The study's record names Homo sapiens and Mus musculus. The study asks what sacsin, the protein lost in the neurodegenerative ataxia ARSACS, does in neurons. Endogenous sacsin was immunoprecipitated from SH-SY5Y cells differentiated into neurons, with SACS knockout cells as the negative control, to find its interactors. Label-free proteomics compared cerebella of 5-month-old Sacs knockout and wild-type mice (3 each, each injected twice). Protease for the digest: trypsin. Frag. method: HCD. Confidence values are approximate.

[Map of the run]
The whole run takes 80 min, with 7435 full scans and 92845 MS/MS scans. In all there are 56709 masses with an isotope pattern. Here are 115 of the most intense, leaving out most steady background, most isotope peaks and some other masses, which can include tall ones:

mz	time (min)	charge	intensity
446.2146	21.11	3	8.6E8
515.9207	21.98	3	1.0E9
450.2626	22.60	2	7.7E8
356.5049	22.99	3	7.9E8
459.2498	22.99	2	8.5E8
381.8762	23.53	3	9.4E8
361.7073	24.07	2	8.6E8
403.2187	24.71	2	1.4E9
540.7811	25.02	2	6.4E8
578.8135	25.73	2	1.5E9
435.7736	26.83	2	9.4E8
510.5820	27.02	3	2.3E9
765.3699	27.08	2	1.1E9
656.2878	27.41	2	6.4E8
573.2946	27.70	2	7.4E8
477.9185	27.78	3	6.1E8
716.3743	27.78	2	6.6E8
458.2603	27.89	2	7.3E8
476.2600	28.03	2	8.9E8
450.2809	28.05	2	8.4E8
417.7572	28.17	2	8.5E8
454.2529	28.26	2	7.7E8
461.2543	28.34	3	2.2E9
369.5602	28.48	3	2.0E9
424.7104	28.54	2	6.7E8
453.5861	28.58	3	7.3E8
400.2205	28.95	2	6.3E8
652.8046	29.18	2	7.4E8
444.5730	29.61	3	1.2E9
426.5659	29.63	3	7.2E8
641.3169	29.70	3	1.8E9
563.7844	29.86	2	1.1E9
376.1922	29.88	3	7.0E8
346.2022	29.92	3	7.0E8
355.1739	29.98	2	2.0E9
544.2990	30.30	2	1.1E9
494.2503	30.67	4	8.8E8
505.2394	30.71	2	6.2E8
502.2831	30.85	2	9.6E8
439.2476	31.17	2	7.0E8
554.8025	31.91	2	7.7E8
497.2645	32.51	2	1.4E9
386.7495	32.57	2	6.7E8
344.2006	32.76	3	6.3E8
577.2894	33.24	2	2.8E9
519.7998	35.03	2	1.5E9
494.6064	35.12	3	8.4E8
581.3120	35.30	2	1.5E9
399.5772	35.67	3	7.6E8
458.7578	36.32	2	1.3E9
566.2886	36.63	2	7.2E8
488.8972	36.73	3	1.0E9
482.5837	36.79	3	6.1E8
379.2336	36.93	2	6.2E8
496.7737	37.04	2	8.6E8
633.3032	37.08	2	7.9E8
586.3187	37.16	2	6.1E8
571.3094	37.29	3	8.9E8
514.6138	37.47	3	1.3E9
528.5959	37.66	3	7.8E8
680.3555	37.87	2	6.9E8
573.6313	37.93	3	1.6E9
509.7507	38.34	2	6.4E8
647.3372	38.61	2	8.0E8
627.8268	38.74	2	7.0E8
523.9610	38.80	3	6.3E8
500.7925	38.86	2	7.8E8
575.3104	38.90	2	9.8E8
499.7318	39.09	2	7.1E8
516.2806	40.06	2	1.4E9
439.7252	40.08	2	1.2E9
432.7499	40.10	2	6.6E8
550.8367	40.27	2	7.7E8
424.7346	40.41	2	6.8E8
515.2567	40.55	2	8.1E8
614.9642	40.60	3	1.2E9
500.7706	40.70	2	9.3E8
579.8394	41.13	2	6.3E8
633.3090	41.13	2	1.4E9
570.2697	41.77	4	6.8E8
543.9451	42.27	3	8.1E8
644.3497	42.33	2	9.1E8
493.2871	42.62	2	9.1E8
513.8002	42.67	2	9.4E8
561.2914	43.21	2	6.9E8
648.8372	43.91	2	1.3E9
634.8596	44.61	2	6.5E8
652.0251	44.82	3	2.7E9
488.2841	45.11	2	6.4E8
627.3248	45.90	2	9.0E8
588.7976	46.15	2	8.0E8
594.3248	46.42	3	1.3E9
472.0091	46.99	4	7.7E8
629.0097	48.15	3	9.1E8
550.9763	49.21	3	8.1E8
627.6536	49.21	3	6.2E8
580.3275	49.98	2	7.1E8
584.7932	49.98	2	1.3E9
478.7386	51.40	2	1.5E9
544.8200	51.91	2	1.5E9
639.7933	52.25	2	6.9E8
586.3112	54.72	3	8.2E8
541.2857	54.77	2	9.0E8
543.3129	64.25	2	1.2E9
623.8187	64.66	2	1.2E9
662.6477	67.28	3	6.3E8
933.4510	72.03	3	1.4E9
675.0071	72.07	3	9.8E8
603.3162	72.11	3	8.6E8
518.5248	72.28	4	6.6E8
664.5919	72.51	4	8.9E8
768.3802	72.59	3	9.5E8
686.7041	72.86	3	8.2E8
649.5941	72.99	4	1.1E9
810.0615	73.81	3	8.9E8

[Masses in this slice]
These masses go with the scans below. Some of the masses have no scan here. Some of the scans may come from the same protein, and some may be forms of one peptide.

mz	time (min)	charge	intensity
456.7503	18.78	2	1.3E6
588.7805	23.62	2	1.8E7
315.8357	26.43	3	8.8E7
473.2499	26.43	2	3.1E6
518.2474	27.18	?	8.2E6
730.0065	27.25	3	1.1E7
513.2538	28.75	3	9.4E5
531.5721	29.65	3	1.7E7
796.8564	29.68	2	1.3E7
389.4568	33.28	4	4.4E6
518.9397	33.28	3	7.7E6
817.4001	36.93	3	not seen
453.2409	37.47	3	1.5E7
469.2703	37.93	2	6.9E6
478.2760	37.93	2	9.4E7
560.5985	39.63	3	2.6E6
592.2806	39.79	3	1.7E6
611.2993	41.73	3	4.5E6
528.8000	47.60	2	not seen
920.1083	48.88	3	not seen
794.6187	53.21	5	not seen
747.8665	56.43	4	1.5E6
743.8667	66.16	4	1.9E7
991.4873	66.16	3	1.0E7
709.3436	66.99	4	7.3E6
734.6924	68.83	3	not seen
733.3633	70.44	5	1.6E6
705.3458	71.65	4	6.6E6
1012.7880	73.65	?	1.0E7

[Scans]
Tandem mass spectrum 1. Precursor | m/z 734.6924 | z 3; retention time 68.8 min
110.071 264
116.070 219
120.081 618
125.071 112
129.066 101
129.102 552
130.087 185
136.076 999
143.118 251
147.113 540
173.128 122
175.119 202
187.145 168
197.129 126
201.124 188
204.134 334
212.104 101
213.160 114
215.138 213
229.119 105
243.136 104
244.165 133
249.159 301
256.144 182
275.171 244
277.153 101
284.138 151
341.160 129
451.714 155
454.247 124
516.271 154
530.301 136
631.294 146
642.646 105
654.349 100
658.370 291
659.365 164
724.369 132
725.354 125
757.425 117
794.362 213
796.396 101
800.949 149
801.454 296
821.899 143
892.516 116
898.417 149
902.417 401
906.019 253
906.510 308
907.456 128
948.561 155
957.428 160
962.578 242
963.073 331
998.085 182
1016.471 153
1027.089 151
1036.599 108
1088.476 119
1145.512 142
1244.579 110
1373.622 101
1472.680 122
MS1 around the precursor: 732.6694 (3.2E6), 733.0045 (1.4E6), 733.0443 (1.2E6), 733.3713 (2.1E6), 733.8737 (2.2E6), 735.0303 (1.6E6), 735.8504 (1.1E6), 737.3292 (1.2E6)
Leading candidate: LYPWGIVEVENPGHCDFVK (confident)
Source protein: Septin-4 (Septin4, P28661)
Assignments: immonium H at 110.071; immonium F at 120.081; y1-H2O at 129.102; y1-NH3 at 130.087; immonium Y at 136.076; y1 at 147.113; y3 2+ at 197.129; a2 at 249.159; b2 at 277.153; int PWG at 341.160; y8 2+ at 451.714; int PWGI at 454.247; y17 3+ at 642.646; b14 2+ at 796.396; y15 2+ at 821.899; y8 at 902.417; y9 at 1016.471; y10 at 1145.512; y11 at 1244.579; y12 at 1373.622; y13 at 1472.680

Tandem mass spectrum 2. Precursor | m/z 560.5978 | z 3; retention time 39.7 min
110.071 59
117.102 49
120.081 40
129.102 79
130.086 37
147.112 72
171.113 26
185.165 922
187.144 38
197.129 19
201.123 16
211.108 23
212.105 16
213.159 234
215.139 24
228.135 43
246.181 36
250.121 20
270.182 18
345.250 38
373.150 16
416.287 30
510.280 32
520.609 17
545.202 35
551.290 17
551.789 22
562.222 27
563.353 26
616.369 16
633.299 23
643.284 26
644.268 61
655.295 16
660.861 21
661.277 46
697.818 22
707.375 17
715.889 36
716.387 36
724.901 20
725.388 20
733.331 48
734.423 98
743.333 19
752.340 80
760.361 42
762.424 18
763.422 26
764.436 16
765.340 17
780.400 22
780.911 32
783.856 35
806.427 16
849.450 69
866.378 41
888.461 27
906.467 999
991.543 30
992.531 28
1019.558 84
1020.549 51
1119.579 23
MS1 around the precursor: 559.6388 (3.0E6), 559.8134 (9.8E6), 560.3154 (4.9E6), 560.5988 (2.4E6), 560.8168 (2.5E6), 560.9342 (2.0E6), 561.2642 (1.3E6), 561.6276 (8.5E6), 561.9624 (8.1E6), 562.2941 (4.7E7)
Leading candidate: LTALDYHNPSGFNCK (probable)
Source protein: RNA transcription, translation and transport factor protein (RTRAF, Q9CQE8)
Assignments: immonium H at 110.071; immonium F at 120.081; y1-H2O at 129.102; y1-NH3 at 130.086; y1 at 147.112; a2 at 187.144; b2-H2O at 197.129; b2 at 215.139; y2 at 250.121; y6 at 655.295; y12 2+ at 697.818; y13 2+ at 733.331; y7 at 752.340; y14 2+ at 783.856; y8 at 866.378

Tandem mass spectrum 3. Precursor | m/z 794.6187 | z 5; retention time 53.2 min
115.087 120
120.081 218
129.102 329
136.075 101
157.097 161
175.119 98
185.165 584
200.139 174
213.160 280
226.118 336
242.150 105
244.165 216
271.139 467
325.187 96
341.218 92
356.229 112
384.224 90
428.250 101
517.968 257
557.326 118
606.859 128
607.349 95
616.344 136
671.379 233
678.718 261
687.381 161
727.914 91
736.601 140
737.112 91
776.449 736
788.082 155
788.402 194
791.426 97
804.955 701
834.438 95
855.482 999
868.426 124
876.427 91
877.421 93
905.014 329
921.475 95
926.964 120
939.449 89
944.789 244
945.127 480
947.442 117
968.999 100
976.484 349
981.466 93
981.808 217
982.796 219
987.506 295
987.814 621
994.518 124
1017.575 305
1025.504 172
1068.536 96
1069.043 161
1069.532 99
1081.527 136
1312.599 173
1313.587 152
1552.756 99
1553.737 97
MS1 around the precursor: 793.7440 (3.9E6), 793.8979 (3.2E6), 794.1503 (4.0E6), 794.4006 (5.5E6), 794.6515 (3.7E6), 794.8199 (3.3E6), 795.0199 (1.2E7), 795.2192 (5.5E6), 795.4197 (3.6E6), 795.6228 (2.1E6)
Leading candidate: GVNIGGAGSYIYEKPQTEAPQVTGPIEVPVVRTEERK (probable)
Source protein: Cysteine-rich protein 2 (Crip2, Q9DCT8)
Assignments: a2 at 129.102; immonium Y at 136.075; b2 at 157.097; int PQ at 226.118; b3 at 271.139; int PQV at 325.187; a4 at 356.229; b4 at 384.224; y13 3+ at 517.968; y9 2+ at 557.326; y10 2+ at 606.859; y11 2+ at 671.379; y18 3+ at 678.718; y12 2+ at 727.914; y13 2+ at 776.449; y14 2+ at 804.955; y15 2+ at 855.482; b17 2+ at 868.426; b10 at 876.427; y16 2+ at 905.014; y18 2+ at 1017.575

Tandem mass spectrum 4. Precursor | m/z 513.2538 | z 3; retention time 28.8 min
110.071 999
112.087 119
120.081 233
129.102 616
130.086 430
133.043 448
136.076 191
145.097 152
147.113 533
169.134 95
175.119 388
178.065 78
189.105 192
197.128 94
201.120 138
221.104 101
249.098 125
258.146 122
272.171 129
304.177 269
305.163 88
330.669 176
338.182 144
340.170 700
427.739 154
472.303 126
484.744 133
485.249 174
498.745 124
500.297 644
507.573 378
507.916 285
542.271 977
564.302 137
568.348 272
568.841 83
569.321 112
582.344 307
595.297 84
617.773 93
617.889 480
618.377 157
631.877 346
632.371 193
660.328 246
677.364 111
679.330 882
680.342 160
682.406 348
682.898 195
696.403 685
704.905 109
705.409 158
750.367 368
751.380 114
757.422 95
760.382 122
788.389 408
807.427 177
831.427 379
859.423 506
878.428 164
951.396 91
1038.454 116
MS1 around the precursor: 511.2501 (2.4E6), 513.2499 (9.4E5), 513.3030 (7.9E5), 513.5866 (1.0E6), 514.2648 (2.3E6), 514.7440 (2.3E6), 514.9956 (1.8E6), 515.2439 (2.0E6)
Leading candidate: RFPVC[+57.0215]QAHGYFR (confident)
Source protein: Serine/threonine-protein kinase STK11 (Stk11, Q9WTK7)
Assignments: immonium H at 110.071; immonium R-NH3 at 112.087; immonium F at 120.081; immonium C(cam) at 133.043; immonium Y at 136.076; int PV-CO at 169.134; y1 at 175.119; int PV at 197.128; b3 2+ at 201.120; b2 at 304.177; y2-NH3 at 305.163; b5 2+ at 330.669; y5 2+ at 340.170; a4 at 472.303; y3 at 485.249; b8 2+ at 498.745; b4 at 500.297; prec-NH3 3+ at 507.573; y4 at 542.271; b5 at 660.328; y5 at 679.330; y6 at 750.367; b6 at 788.389; a7 at 831.427; b7 at 859.423; y7 at 878.428; y8 at 1038.454

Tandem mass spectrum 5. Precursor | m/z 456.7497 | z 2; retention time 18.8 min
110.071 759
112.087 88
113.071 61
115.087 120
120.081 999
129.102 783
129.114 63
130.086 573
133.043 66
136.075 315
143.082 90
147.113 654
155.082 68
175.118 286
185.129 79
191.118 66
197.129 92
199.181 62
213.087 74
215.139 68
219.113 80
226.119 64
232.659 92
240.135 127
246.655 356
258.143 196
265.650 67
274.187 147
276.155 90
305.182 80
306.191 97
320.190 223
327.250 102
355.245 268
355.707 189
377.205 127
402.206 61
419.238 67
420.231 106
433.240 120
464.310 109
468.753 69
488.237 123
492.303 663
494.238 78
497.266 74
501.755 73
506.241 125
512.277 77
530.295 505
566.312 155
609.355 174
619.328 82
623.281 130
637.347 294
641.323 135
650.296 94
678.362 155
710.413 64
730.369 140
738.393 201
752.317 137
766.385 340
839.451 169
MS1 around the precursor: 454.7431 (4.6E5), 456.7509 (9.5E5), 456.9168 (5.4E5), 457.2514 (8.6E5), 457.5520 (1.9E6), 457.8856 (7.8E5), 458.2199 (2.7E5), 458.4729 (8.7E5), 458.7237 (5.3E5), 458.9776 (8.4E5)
Leading candidate: RVYFAEK (probable)
Source protein: Cysteine-rich protein 2 (Crip2, Q9DCT8)
Assignments: immonium R-NH3 at 112.087; immonium F at 120.081; y1-H2O at 129.102; a1 at 129.114; y1-NH3 at 130.086; immonium Y at 136.075; y1 at 147.113; y2-H2O at 258.143; y2 at 276.155; b3-NH3 at 402.206; b3 at 419.238; b4 at 566.312; b5-H2O at 619.328; b5 at 637.347; a6 at 738.393; b6 at 766.385

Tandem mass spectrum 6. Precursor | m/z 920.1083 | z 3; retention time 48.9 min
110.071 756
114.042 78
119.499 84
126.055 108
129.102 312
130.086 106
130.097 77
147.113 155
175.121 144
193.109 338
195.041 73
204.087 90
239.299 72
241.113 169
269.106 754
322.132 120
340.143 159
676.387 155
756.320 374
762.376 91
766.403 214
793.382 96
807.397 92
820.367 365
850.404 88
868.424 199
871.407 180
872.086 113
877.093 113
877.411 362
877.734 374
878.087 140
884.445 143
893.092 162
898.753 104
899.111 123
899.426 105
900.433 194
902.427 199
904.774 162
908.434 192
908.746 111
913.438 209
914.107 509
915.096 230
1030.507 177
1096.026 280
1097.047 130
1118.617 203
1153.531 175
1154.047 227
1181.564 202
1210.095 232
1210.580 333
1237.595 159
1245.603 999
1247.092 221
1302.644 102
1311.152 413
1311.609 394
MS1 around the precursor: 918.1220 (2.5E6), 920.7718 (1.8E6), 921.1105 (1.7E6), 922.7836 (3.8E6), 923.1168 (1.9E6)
Leading candidate: HMALDMGNEIDTQNRQIDRIMEK (probable)
Source protein: Synaptosomal-associated protein 25 (Snap25, P60879)
Assignments: immonium H at 110.071; y1-H2O at 129.102; y1-NH3 at 130.086; y1 at 147.113; a2 at 241.113; b2 at 269.106; b3-H2O at 322.132; b3 at 340.143; y5 at 676.387; b7 at 756.320; y12 2+ at 766.403; prec-H2O 3+ at 914.107; y17 2+ at 1030.507; y18 2+ at 1096.026; y19 2+ at 1153.531; y20 2+ at 1210.095; y21 2+ at 1245.603; y22 2+ at 1311.152

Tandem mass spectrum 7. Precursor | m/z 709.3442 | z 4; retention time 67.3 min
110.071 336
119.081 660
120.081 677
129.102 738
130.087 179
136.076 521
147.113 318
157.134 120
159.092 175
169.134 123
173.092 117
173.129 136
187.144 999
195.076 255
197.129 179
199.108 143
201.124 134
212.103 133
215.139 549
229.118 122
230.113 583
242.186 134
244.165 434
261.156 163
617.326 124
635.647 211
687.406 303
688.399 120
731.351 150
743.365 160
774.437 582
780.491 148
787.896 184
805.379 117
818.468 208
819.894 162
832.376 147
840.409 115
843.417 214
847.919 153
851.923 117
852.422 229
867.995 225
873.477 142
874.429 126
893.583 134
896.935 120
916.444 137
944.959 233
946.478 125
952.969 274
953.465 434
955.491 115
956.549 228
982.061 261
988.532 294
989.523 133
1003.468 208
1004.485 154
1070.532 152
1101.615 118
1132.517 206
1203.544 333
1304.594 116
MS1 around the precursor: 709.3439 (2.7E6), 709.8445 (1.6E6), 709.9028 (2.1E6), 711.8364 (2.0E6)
Leading candidate: TLVM[+15.9949]LDEQGEQLERIEEGMDQINK (probable)
Source protein: Synaptosomal-associated protein 25 (Snap25, P60879)
Assignments: y1-H2O at 129.102; y1-NH3 at 130.087; y1 at 147.113; a2 at 187.144; b2-H2O at 197.129; b2 at 215.139; y2 at 261.156; y5 at 617.326; y12 2+ at 731.351; y13 2+ at 787.896; y7 at 805.379; y14-NH3 2+ at 843.417; y14 2+ at 851.923; y14 2+ iso1 at 852.422; y15 2+ at 916.444; y16 2+ at 944.959; b9 at 1003.468; b10 at 1132.517

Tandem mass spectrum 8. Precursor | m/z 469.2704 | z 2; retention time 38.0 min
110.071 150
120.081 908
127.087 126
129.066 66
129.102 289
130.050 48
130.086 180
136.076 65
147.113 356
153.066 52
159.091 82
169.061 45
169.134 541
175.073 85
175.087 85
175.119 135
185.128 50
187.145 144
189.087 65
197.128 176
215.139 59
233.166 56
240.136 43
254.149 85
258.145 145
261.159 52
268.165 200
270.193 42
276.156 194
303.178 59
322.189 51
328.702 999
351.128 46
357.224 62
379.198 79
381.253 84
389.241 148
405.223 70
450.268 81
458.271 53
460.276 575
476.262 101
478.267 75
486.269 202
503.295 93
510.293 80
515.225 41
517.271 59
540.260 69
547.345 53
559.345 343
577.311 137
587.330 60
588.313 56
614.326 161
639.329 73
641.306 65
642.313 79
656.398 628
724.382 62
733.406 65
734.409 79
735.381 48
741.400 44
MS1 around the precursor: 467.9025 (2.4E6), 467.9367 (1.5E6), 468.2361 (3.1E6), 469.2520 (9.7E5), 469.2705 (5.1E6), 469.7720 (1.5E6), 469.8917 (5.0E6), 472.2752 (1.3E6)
Leading candidate: [-18.0106]-EGLPVALEK (likely)
Source protein: RNA transcription, translation and transport factor protein (RTRAF, Q9CQE8), if the peptide is right
Assignments: y1-H2O at 129.102; y1-NH3 at 130.086; y1 at 147.113; b2 at 169.061; int PV-CO at 169.134; int AL at 185.128; int PV at 197.128; a3 at 254.149; y2-H2O at 258.145; int GLP at 268.165; y2 at 276.156; y6 2+ at 328.702; b4 at 379.198; int LPVA at 381.253; y3 at 389.241; a5 at 450.268; y4 at 460.276; b5 at 478.267; int PVALE at 510.293; y5 at 559.345; y6 at 656.398

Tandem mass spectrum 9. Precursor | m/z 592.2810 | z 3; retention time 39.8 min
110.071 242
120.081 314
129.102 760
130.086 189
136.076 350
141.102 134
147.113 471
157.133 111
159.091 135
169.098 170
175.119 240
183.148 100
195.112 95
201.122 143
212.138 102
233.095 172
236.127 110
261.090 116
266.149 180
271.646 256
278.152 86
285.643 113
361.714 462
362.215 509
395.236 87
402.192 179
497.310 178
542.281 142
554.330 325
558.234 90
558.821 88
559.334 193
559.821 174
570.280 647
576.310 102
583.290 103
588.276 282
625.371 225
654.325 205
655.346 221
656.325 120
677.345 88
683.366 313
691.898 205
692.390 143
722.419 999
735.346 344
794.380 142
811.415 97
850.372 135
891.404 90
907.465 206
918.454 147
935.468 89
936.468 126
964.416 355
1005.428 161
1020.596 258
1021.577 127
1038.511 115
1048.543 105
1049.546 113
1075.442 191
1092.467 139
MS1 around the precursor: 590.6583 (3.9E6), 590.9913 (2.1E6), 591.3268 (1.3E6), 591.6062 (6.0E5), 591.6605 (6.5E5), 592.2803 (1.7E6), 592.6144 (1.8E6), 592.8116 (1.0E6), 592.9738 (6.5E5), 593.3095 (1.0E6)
Leading candidate: MRNPAIQNDFSYYR (confident)
Source protein: CYFIP-related Rac1 interactor A (Cyria, Q8BHZ0)
Assignments: immonium F at 120.081; immonium Y at 136.076; y1 at 175.119; b5 2+ at 285.643; b3 at 402.192; b5 at 570.280; y4 at 588.276; b6 at 683.366; y5 at 735.346; b7 at 811.415; y6 at 850.372; b8-H2O at 907.465; y7 at 964.416; y8-NH3 at 1075.442; y8 at 1092.467

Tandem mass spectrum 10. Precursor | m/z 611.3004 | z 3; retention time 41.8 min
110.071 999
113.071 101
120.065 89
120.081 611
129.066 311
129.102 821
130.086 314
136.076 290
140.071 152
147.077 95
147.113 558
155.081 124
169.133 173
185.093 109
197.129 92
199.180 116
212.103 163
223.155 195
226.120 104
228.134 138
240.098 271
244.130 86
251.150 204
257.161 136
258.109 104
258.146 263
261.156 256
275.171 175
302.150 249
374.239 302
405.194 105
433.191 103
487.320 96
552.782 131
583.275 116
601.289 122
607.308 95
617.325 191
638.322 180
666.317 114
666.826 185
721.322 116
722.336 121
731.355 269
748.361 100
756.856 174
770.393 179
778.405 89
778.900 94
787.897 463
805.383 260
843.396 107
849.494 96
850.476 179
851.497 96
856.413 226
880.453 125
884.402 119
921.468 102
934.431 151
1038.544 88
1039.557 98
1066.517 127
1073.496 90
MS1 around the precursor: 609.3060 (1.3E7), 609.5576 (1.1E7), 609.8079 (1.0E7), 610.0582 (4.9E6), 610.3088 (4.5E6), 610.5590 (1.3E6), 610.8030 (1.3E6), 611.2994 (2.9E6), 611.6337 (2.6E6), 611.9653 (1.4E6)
Relative to scan 7, this peptide measures about 1002.47 Da lighter. The peaks in common include that scan's y1, y2, y5, y7, y12 2+ and y13 2+.
Leading candidate: EQLERIEEGMDQINK (confident)
Source protein: Synaptosomal-associated protein 25 (Snap25, P60879)
Assignments: y1-H2O at 129.102; y1-NH3 at 130.086; y1 at 147.113; b2-H2O at 240.098; y2-NH3 at 244.130; b2 at 258.109; y2 at 261.156; y3 at 374.239; y5 at 617.325; b5-H2O at 638.322; y11 2+ at 666.826; b12-NH3 2+ at 721.322; y12 2+ at 731.355; y6 at 748.361; y13 2+ at 787.897; y7 at 805.383; b14 2+ at 843.396; b7-H2O at 880.453; y8 at 934.431; b9-H2O at 1066.517

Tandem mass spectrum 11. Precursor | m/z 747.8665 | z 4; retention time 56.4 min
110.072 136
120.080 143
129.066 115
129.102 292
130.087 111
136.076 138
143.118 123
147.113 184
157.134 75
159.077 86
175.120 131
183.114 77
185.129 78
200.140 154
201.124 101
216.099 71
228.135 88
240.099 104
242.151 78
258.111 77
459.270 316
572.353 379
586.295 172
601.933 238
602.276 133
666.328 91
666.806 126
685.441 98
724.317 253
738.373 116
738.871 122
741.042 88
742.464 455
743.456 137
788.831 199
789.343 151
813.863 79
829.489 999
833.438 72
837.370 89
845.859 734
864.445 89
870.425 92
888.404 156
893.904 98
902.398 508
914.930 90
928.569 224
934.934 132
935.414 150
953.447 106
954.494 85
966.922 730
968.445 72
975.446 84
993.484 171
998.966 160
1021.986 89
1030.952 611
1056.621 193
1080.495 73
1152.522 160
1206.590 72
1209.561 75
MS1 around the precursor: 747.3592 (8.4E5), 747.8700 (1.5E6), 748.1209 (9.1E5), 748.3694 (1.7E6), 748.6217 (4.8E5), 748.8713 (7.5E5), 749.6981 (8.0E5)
Leading candidate: RVTNDARENEM[+15.9949]DENLEQVSGIIGNLR (confident)
Source protein: Synaptosomal-associated protein 25 (Snap25, P60879)
Assignments: b2-NH3 2+ at 120.080; y1 at 175.120; int VT-H2O at 183.114; int NL-CO at 200.140; int VT at 201.124; int TN at 216.099; int NL at 228.135; int EQ-H2O at 240.099; int EQ at 258.111; y4 at 459.270; y5 at 572.353; b5 at 586.295; b15 3+ at 601.933; b11 2+ at 666.806; y6 at 685.441; b12 2+ at 724.317; y7 at 742.464; b13 2+ at 788.831; y8 at 829.489; b14 2+ at 845.859; b15-NH3 2+ at 893.904; b15 2+ at 902.398; y9 at 928.569; b16 2+ at 966.922; b17 2+ at 1030.952; y10 at 1056.621; b18 2+ at 1080.495; b20 2+ at 1152.522

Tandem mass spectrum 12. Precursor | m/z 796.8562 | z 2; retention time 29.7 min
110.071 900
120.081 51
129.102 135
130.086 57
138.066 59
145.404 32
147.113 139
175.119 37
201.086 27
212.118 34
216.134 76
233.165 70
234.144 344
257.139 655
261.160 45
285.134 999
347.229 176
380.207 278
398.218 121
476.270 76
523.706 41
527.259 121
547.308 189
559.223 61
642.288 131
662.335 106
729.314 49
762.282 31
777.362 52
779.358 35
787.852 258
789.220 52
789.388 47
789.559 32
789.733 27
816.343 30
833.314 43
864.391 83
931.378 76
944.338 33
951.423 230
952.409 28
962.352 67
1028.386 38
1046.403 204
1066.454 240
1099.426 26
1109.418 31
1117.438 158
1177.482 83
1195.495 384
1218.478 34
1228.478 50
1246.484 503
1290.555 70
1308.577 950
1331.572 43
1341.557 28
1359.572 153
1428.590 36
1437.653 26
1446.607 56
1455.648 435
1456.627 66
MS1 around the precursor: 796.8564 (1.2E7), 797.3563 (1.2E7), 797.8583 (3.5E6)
Leading candidate: HFLEDSSDDAELSK (confident)
Source protein: Septin-4 (Septin4, P28661)
Assignments: immonium H at 110.071; immonium F at 120.081; y1-H2O at 129.102; y1-NH3 at 130.086; y1 at 147.113; int AE at 201.086; y2-H2O at 216.134; int FL-CO at 233.165; y2 at 234.144; a2 at 257.139; int FL at 261.160; b2 at 285.134; y3 at 347.229; b3-H2O at 380.207; b3 at 398.218; y4 at 476.270; b9 2+ at 523.706; b4 at 527.259; y5 at 547.308; b10 2+ at 559.223; b5 at 642.288; y6 at 662.335; b6 at 729.314; y7 at 777.362; prec-H2O 2+ at 787.852; b7 at 816.343; y8 at 864.391; b8 at 931.378; y9 at 951.423; b9-H2O at 1028.386; b9 at 1046.403; y10 at 1066.454; b10-H2O at 1099.426; b10 at 1117.438; y11-H2O at 1177.482; y11 at 1195.495; b11-H2O at 1228.478; b11 at 1246.484; y12 at 1308.577; a12 at 1331.572; b12-H2O at 1341.557; b12 at 1359.572; b13-H2O at 1428.590; b13 at 1446.607; y13 at 1455.648

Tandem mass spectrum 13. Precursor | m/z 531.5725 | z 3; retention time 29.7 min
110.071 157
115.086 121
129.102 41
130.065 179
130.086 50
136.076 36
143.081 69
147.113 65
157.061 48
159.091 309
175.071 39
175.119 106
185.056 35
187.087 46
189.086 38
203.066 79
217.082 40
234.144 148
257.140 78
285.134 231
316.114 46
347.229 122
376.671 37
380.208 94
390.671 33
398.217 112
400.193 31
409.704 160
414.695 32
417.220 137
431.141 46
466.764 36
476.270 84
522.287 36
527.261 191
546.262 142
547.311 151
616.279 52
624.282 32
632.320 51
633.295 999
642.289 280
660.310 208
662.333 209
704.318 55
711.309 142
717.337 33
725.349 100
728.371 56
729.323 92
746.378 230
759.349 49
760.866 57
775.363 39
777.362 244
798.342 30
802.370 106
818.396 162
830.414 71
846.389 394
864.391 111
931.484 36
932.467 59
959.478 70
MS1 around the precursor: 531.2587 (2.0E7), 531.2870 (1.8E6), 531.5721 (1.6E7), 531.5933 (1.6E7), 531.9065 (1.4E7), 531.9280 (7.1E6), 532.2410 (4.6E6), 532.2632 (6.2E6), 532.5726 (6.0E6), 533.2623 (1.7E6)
The same neutral mass as scan 12, in a different charge state and at about the same time. The peaks in common include scan 12's y1, y2, y3, y4, y5, y6, y7 and y8.
Leading candidate: HFLEDSSDDAELSK (confident)
Source protein: Septin-4 (Septin4, P28661)
Assignments: immonium H at 110.071; y1-H2O at 129.102; y1-NH3 at 130.086; y1 at 147.113; int SS-H2O at 157.061; int SS at 175.071; int DS-H2O at 185.056; int DS at 203.066; y2 at 234.144; a2 at 257.140; b2 at 285.134; int DAE at 316.114; y3 at 347.229; b3-H2O at 380.208; b3 at 398.217; int DDAE at 431.141; y4 at 476.270; b4 at 527.261; y5 at 547.311; b5-H2O at 624.282; b5 at 642.289; y6 at 662.333; b6-H2O at 711.309; b6 at 729.323; y7-H2O at 759.349; y7 at 777.362; b7-H2O at 798.342; y8-H2O at 846.389; y8 at 864.391

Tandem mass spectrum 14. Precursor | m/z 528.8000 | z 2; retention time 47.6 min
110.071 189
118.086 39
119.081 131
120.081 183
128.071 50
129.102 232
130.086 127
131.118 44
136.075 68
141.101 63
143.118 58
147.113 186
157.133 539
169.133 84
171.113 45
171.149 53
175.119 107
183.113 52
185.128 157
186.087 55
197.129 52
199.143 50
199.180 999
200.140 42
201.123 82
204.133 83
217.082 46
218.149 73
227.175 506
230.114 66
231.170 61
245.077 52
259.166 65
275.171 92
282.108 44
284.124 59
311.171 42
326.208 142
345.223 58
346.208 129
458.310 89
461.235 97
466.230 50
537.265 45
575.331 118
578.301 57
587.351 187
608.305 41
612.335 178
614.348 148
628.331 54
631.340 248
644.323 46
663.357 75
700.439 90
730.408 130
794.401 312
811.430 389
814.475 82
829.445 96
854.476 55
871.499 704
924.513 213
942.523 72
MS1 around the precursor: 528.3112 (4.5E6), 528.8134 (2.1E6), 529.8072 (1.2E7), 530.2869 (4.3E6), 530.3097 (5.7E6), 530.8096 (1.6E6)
Leading candidate: no reliable match
Part of the spectrum fits: AIGNIELGIR, 2+, precursor 528.31. Ions: y1 at 175.119; b2 at 185.128; y3 at 345.223; y4 at 458.310; y5 at 587.351; y6 at 700.439; y7 at 814.475; y8 at 871.499

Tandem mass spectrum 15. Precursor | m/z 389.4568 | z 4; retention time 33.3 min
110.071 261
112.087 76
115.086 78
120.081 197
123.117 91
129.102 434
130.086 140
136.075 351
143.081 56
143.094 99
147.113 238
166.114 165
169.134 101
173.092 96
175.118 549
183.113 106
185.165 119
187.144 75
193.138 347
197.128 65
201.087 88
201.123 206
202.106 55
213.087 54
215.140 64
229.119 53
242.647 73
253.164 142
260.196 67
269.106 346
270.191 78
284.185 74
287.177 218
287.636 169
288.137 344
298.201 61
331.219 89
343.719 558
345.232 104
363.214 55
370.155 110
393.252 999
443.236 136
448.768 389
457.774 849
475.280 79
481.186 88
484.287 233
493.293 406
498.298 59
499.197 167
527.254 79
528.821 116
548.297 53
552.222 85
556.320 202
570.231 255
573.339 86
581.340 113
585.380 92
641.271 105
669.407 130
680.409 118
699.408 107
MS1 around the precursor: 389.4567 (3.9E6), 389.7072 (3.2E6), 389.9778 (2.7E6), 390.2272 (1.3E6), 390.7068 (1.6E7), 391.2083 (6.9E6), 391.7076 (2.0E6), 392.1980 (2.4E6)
Leading candidate: MHTEAAEVLLERR (confident)
Source protein: 3-hydroxyisobutyryl-CoA hydrolase, mitochondrial (Hibch, Q8QZS1)
Assignments: immonium H at 110.071; immonium R-NH3 at 112.087; int AA-CO at 115.086; int AA at 143.081; y2 2+ at 166.114; int EA-CO at 173.092; y1 at 175.118; int EA at 201.087; int EV-CO at 201.123; int EV at 229.119; b2 at 269.106; y4 2+ at 287.177; y2 at 331.219; y5 2+ at 343.719; b3 at 370.155; y6 2+ at 393.252; y3-NH3 at 443.236; y7-H2O 2+ at 448.768; y7 2+ at 457.774; b4-H2O at 481.186; y8-H2O 2+ at 484.287; y8 2+ at 493.293; b4 at 499.197; b5-H2O at 552.222; y4-NH3 at 556.320; b5 at 570.231; y4 at 573.339; b6 at 641.271; y5-NH3 at 669.407

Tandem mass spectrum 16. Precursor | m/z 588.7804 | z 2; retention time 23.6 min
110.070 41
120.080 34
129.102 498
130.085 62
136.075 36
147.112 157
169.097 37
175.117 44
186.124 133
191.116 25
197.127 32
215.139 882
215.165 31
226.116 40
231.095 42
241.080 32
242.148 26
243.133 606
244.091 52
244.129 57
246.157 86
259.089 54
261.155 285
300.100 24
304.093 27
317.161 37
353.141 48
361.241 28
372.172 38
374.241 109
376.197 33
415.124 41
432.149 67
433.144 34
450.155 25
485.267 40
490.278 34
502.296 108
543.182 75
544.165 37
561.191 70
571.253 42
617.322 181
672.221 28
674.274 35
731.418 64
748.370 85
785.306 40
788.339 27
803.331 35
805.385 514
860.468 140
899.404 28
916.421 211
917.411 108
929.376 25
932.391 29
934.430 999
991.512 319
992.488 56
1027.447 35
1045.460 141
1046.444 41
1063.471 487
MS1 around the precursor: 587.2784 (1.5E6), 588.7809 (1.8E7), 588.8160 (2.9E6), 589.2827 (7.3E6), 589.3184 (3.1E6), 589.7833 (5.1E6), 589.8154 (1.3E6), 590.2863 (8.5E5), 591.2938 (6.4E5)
Compared with scan 10, the neutral mass is about 655.33 Da lighter. The peaks in common include that scan's y1, y2, y3, y5, y6, y7 and y8.
Leading candidate: IEEGMDQINK (confident)
Source protein: Synaptosomal-associated protein 25 (Snap25, P60879) (or a close relative)
Assignments: y1-H2O at 129.102; y1-NH3 at 130.085; y1 at 147.112; a2 at 215.139; int QI at 242.148; b2 at 243.133; int DQ at 244.091; y2-NH3 at 244.129; y2 at 261.155; b3 at 372.172; y3 at 374.241; y4-NH3 at 485.267; y4 at 502.296; y5 at 617.322; y6 at 748.370; b7-H2O at 785.306; b7 at 803.331; y7 at 805.385; b8 at 916.421; y8-NH3 at 917.411; y8 at 934.430; y9-H2O at 1045.460; y9-NH3 at 1046.444; y9 at 1063.471
Probable co-eluting peptide: GKMELQETIK, 2+, precursor 588.82. Ions: b2 at 186.124; b3 at 317.161; y3 at 361.241; y7 at 860.468; y8 at 991.512

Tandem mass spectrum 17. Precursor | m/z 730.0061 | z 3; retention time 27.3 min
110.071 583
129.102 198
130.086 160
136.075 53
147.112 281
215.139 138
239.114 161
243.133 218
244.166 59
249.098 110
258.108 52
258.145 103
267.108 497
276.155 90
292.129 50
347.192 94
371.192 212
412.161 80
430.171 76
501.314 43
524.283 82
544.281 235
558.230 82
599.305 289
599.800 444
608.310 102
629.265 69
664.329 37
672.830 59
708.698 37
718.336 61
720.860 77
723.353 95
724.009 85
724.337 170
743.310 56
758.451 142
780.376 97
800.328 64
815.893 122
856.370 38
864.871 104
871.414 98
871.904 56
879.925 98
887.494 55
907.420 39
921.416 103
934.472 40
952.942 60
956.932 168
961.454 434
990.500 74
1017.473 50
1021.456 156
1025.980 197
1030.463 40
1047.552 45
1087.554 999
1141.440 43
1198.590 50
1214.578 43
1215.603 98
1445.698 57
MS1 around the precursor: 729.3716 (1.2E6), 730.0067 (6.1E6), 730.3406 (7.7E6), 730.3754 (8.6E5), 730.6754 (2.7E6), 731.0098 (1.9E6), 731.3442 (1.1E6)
Leading candidate: HEYQANGPEDLNRTCIAEK (confident)
Source protein: Destrin (Dstn, Q9R0P5)
Assignments: immonium H at 110.071; y1-H2O at 129.102; y1-NH3 at 130.086; immonium Y at 136.075; y1 at 147.112; a2 at 239.114; b2-H2O at 249.098; y2-H2O at 258.145; b2 at 267.108; y2 at 276.155; int YQ at 292.129; y3 at 347.192; b3-H2O at 412.161; b3 at 430.171; y9 2+ at 524.283; b4 at 558.230; b5 at 629.265; y6 at 664.329; y13 2+ at 723.353; prec-H2O 3+ at 724.009; prec-NH3 3+ at 724.337; b6 at 743.310; y14 2+ at 780.376; b7 at 800.328; y15 2+ at 815.893; b15 2+ at 864.871; y16-NH3 2+ at 871.414; y16 2+ at 879.925; b16 2+ at 921.416; y8 at 934.472; y17-NH3 2+ at 952.942; b17 2+ at 956.932; y17 2+ at 961.454; y18-NH3 2+ at 1017.473; b18 2+ at 1021.456; y18 2+ at 1025.980; y9 at 1047.552; y13 at 1445.698

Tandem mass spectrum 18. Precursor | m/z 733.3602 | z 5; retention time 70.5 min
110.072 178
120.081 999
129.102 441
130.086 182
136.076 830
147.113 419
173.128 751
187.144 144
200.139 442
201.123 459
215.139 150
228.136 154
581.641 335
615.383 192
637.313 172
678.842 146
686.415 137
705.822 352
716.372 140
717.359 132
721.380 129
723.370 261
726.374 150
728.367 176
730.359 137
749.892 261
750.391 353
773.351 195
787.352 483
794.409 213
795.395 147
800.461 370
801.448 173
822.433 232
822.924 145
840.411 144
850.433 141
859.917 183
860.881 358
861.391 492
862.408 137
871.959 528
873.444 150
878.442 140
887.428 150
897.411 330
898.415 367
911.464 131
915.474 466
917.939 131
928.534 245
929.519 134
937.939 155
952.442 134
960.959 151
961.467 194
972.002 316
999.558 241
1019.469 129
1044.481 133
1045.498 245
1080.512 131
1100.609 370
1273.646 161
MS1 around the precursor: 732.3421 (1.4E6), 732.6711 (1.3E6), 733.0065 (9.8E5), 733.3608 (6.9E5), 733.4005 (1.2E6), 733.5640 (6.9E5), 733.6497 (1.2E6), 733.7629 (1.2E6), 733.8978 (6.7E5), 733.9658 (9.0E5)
Leading candidate: NIQDNRVHC[+57.0215]C[+57.0215]LYFISPFGHGLRPLDVEFMK (probable)
Source protein: Septin-4 (Septin4, P28661)
Assignments: immonium H at 110.072; immonium F at 120.081; y1-H2O at 129.102; y1-NH3 at 130.086; immonium Y at 136.076; y1 at 147.113; int IS-CO at 173.128; a2 at 200.139; int IS at 201.123; b2 at 228.136; y15 3+ at 581.641; b11 2+ at 705.822; y12 2+ at 721.380; y13 2+ at 749.892; y13 2+ iso1 at 750.391; b12 2+ at 787.352; b7-H2O at 822.433; b13 2+ at 860.881; y15 2+ at 871.959; y16 2+ at 915.474; b15-NH3 2+ at 952.442; b15 2+ at 960.959; y8-NH3 at 961.467; y17 2+ at 972.002

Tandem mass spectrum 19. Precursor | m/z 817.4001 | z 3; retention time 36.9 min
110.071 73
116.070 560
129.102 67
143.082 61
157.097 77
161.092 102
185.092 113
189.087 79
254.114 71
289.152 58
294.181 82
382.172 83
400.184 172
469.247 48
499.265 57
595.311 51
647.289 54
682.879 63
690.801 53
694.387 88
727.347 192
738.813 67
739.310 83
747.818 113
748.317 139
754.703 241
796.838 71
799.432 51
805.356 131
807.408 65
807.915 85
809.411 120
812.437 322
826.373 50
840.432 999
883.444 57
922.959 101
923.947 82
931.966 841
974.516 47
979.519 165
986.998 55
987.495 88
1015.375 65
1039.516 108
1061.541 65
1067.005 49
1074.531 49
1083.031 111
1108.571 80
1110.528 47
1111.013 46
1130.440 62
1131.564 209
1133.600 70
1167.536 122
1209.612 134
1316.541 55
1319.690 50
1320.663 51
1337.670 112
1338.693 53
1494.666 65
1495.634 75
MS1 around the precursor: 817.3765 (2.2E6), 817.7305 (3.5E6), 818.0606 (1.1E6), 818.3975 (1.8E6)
Leading candidate: STPSSQPSANGVQTEGLDYDRLK (confident)
Source protein: Protein enabled homolog (Enah, Q03173)
Assignments: y1-H2O at 129.102; a2 at 161.092; b2 at 189.087; int PSSQ at 400.184; y5 at 694.387; y21 3+ at 754.703; y6 at 809.411; y16 2+ at 883.444; y17-H2O 2+ at 922.959; y17 2+ at 931.966; y8 at 979.519; y18-H2O 2+ at 986.998; y18-NH3 2+ at 987.495; y19 2+ at 1039.516; y20-NH3 2+ at 1074.531; y20 2+ at 1083.031; y9 at 1108.571; y21 2+ at 1131.564; y10 at 1209.612; y11-NH3 at 1320.663; y11 at 1337.670
Probable co-eluting peptide: RLNDNGGLPPVSVDTEESHDSNP, 3+, precursor 817.04. Ions: y1 at 116.070; b4 at 499.265; b7 at 727.347; b8 at 840.432; b11 at 1133.600

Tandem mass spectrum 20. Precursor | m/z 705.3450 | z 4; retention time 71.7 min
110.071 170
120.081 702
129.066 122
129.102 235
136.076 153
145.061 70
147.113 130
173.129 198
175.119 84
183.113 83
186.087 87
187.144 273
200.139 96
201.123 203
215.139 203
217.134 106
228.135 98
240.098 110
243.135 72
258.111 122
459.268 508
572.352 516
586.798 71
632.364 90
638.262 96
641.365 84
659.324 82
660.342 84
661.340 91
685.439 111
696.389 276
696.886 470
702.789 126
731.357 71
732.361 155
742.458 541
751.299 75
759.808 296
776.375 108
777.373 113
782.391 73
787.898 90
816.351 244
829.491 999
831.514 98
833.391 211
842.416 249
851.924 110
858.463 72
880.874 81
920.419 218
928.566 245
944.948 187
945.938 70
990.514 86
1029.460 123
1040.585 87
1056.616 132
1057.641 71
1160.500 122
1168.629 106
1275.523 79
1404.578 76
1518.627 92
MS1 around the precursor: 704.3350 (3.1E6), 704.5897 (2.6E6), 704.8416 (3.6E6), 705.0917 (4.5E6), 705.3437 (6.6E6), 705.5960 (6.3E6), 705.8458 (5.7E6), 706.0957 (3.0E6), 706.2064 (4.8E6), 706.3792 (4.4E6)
Compared with scan 7, this peptide measures about 16.00 Da lighter. Shared peaks include scan 7's b2, y1, y12 2+, y13 2+, y14 2+ and y16 2+.
Leading candidate: TLVMLDEQGEQLERIEEGMDQINK (probable)
Source protein: Synaptosomal-associated protein 25 (Snap25, P60879)
Assignments: y1-H2O at 129.102; y1 at 147.113; a2 at 187.144; b2 at 215.139; y12 2+ at 731.357; y13 2+ at 787.898; y14 2+ at 851.924; y16 2+ at 944.948

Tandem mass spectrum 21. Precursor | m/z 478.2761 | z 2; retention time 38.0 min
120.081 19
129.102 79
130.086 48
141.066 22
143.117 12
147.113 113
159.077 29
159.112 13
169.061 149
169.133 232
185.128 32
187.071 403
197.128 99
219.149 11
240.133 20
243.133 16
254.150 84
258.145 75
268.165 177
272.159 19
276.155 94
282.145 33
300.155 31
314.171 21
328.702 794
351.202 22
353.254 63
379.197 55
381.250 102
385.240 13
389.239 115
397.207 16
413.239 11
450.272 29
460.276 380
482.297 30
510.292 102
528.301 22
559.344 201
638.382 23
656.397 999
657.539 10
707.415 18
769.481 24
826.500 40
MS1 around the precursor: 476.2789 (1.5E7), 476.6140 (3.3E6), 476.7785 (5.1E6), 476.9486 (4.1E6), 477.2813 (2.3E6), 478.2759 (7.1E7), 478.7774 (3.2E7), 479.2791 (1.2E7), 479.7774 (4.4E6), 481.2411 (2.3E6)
Leading candidate: EGLPVALEK (confident)
Source protein: RNA transcription, translation and transport factor protein (RTRAF, Q9CQE8)
Assignments: y1-H2O at 129.102; y1-NH3 at 130.086; y1 at 147.113; a2 at 159.077; b2-H2O at 169.061; int PV-CO at 169.133; int AL at 185.128; b2 at 187.071; int PV at 197.128; int LE at 243.133; y2-H2O at 258.145; int GLP at 268.165; a3 at 272.159; y2 at 276.155; b3-H2O at 282.145; b3 at 300.155; int ALE at 314.171; y6 2+ at 328.702; b4-H2O at 379.197; int LPVA at 381.250; y7 2+ at 385.240; y3 at 389.239; b4 at 397.207; int VALE at 413.239; y4 at 460.276; int PVALE at 510.292; y5 at 559.344; y6-H2O at 638.382; y6 at 656.397; y7 at 769.481; y8 at 826.500

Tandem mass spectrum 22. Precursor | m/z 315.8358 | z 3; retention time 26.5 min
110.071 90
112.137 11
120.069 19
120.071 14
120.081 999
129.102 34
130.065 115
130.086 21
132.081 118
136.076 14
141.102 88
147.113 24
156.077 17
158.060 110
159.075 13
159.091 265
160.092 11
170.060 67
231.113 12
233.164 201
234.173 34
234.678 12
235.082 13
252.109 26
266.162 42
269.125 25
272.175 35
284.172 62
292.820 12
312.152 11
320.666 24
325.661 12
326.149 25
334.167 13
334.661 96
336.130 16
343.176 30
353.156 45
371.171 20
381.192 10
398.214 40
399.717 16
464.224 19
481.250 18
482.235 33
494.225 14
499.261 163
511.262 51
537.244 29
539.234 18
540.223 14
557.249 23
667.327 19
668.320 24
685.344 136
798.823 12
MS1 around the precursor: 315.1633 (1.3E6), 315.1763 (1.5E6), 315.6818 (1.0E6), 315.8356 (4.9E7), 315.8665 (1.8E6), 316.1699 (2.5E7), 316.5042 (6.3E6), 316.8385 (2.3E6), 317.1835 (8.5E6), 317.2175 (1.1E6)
Leading candidate: FIWTNHK (confident)
Source protein: NADH dehydrogenase [ubiquinone] 1 alpha subcomplex subunit 12 (Ndufa12, Q7TMF3)
Assignments: immonium H at 110.071; immonium F at 120.081; y1-H2O at 129.102; y1-NH3 at 130.086; y1 at 147.113; immonium W at 159.091; a2 at 233.164; int NH at 252.109; y2-H2O at 266.162; y2 at 284.172; y5-H2O 2+ at 334.167; y5-NH3 2+ at 334.661; y5 2+ at 343.176; int TNH at 353.156; y3-NH3 at 381.192; y3 at 398.214; y6 2+ at 399.717; y4-H2O at 481.250; y4-NH3 at 482.235; y4 at 499.261; int WTNH at 539.234; y5-H2O at 667.327; y5-NH3 at 668.320; y5 at 685.344

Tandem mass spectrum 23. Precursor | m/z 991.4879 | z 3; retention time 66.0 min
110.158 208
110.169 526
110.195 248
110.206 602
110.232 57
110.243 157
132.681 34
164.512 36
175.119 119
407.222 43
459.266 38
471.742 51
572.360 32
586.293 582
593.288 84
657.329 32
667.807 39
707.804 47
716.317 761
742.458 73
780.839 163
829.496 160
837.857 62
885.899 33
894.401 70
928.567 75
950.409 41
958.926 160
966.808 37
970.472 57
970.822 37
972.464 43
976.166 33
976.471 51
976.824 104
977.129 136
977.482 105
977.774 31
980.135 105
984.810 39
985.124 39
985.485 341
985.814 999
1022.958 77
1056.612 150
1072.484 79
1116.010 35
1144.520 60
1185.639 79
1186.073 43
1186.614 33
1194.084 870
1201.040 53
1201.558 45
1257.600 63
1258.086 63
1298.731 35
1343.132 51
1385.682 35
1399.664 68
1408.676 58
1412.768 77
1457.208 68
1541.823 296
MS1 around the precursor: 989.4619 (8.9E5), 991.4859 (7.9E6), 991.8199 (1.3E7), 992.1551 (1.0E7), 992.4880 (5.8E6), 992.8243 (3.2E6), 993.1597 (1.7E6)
Relative to scan 11, this peptide measures about 16.00 Da lighter. Recurring here: that scan's b5, y1, y4, y5, y7, y8, y9 and y10. Shifted by that mass, divided by the ion's charge: that scan's b12 2+ to 716.317, b13 2+ to 780.839, b14 2+ to 837.857, b15 2+ to 894.401, b16 2+ to 958.926.
Leading candidate: RVTNDARENEMDENLEQVSGIIGNLR (confident)
Source protein: Synaptosomal-associated protein 25 (Snap25, P60879)
Assignments: y1 at 175.119; b7 2+ at 407.222; y4 at 459.266; b8 2+ at 471.742; y5 at 572.360; b5 at 586.293; b10 2+ at 593.288; b6 at 657.329; b12-NH3 2+ at 707.804; b12 2+ at 716.317; y7 at 742.458; b13 2+ at 780.839; y8 at 829.496; b14 2+ at 837.857; b15-NH3 2+ at 885.899; b15 2+ at 894.401; y9 at 928.567; b16-NH3 2+ at 950.409; b16 2+ at 958.926; prec-H2O 3+ at 985.485; prec-NH3 3+ at 985.814; b17 2+ at 1022.958; y10 at 1056.612; b18 2+ at 1072.484; b19 2+ at 1116.010; b20 2+ at 1144.520; y11 at 1185.639; y21 2+ at 1194.084; b21 2+ at 1201.040; b22 2+ at 1257.600; y12 at 1298.731; b24 2+ at 1343.132; b25 2+ at 1399.664; y25 2+ at 1408.676; y13 at 1412.768; y14 at 1541.823

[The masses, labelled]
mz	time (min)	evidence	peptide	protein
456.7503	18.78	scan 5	RVYFAEK	Crip2
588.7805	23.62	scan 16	IEEGMDQINK	Snap25 (or a close relative)
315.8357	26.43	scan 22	FIWTNHK	Ndufa12
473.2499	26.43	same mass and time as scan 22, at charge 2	FIWTNHK	Ndufa12
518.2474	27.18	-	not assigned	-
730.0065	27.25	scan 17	HEYQANGPEDLNRTCIAEK	Dstn
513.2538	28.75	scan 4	RFPVC[+57.0215]QAHGYFR	Stk11
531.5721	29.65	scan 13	HFLEDSSDDAELSK	Septin4
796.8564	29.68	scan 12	HFLEDSSDDAELSK	Septin4
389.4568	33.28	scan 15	MHTEAAEVLLERR	Hibch
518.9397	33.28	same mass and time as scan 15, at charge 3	MHTEAAEVLLERR	Hibch
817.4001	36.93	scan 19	STPSSQPSANGVQTEGLDYDRLK	Enah
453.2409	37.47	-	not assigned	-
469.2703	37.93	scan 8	[-18.0106]-EGLPVALEK (uncertain)	RTRAF, if the peptide is right
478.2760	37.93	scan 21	EGLPVALEK	RTRAF
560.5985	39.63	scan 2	LTALDYHNPSGFNCK	RTRAF
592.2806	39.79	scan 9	MRNPAIQNDFSYYR	Cyria
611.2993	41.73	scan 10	EQLERIEEGMDQINK	Snap25
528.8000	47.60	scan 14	not assigned	-
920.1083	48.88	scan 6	HMALDMGNEIDTQNRQIDRIMEK	Snap25
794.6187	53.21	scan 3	GVNIGGAGSYIYEKPQTEAPQVTGPIEVPVVRTEERK	Crip2
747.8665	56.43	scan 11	RVTNDARENEM[+15.9949]DENLEQVSGIIGNLR	Snap25
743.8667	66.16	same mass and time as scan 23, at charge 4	RVTNDARENEMDENLEQVSGIIGNLR	Snap25
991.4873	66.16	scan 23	RVTNDARENEMDENLEQVSGIIGNLR	Snap25
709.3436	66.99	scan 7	TLVM[+15.9949]LDEQGEQLERIEEGMDQINK	Snap25
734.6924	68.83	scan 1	LYPWGIVEVENPGHCDFVK	Septin4
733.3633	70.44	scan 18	NIQDNRVHC[+57.0215]C[+57.0215]LYFISPFGHGLRPLDVEFMK	Septin4
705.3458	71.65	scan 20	TLVMLDEQGEQLERIEEGMDQINK	Snap25
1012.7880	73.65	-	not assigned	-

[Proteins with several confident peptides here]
- Scans 1, 12, 13 and 18: 3 peptides of Septin-4 (Septin4, P28661). These scans cover residues 23-36, 247-276 and 364-382 of its 478 residues.
- Scans 2 and 21: 2 peptides of RNA transcription, translation and transport factor protein (RTRAF, Q9CQE8). These scans cover residues 6-20 and 177-185 of its 244 residues. Scan 8 may belong here too.
- Scans 3 and 5: 2 peptides of Cysteine-rich protein 2 (Crip2, Q9DCT8). These scans cover residues 66-102 and 132-138 of its 208 residues.
- Scans 6, 7, 10, 11, 16, 20 and 23: 5 peptides of Synaptosomal-associated protein 25 (Snap25, P60879). These scans cover residues 46-69 and 136-184 of its 206 residues. 1 of the peptides could also come from a close relative.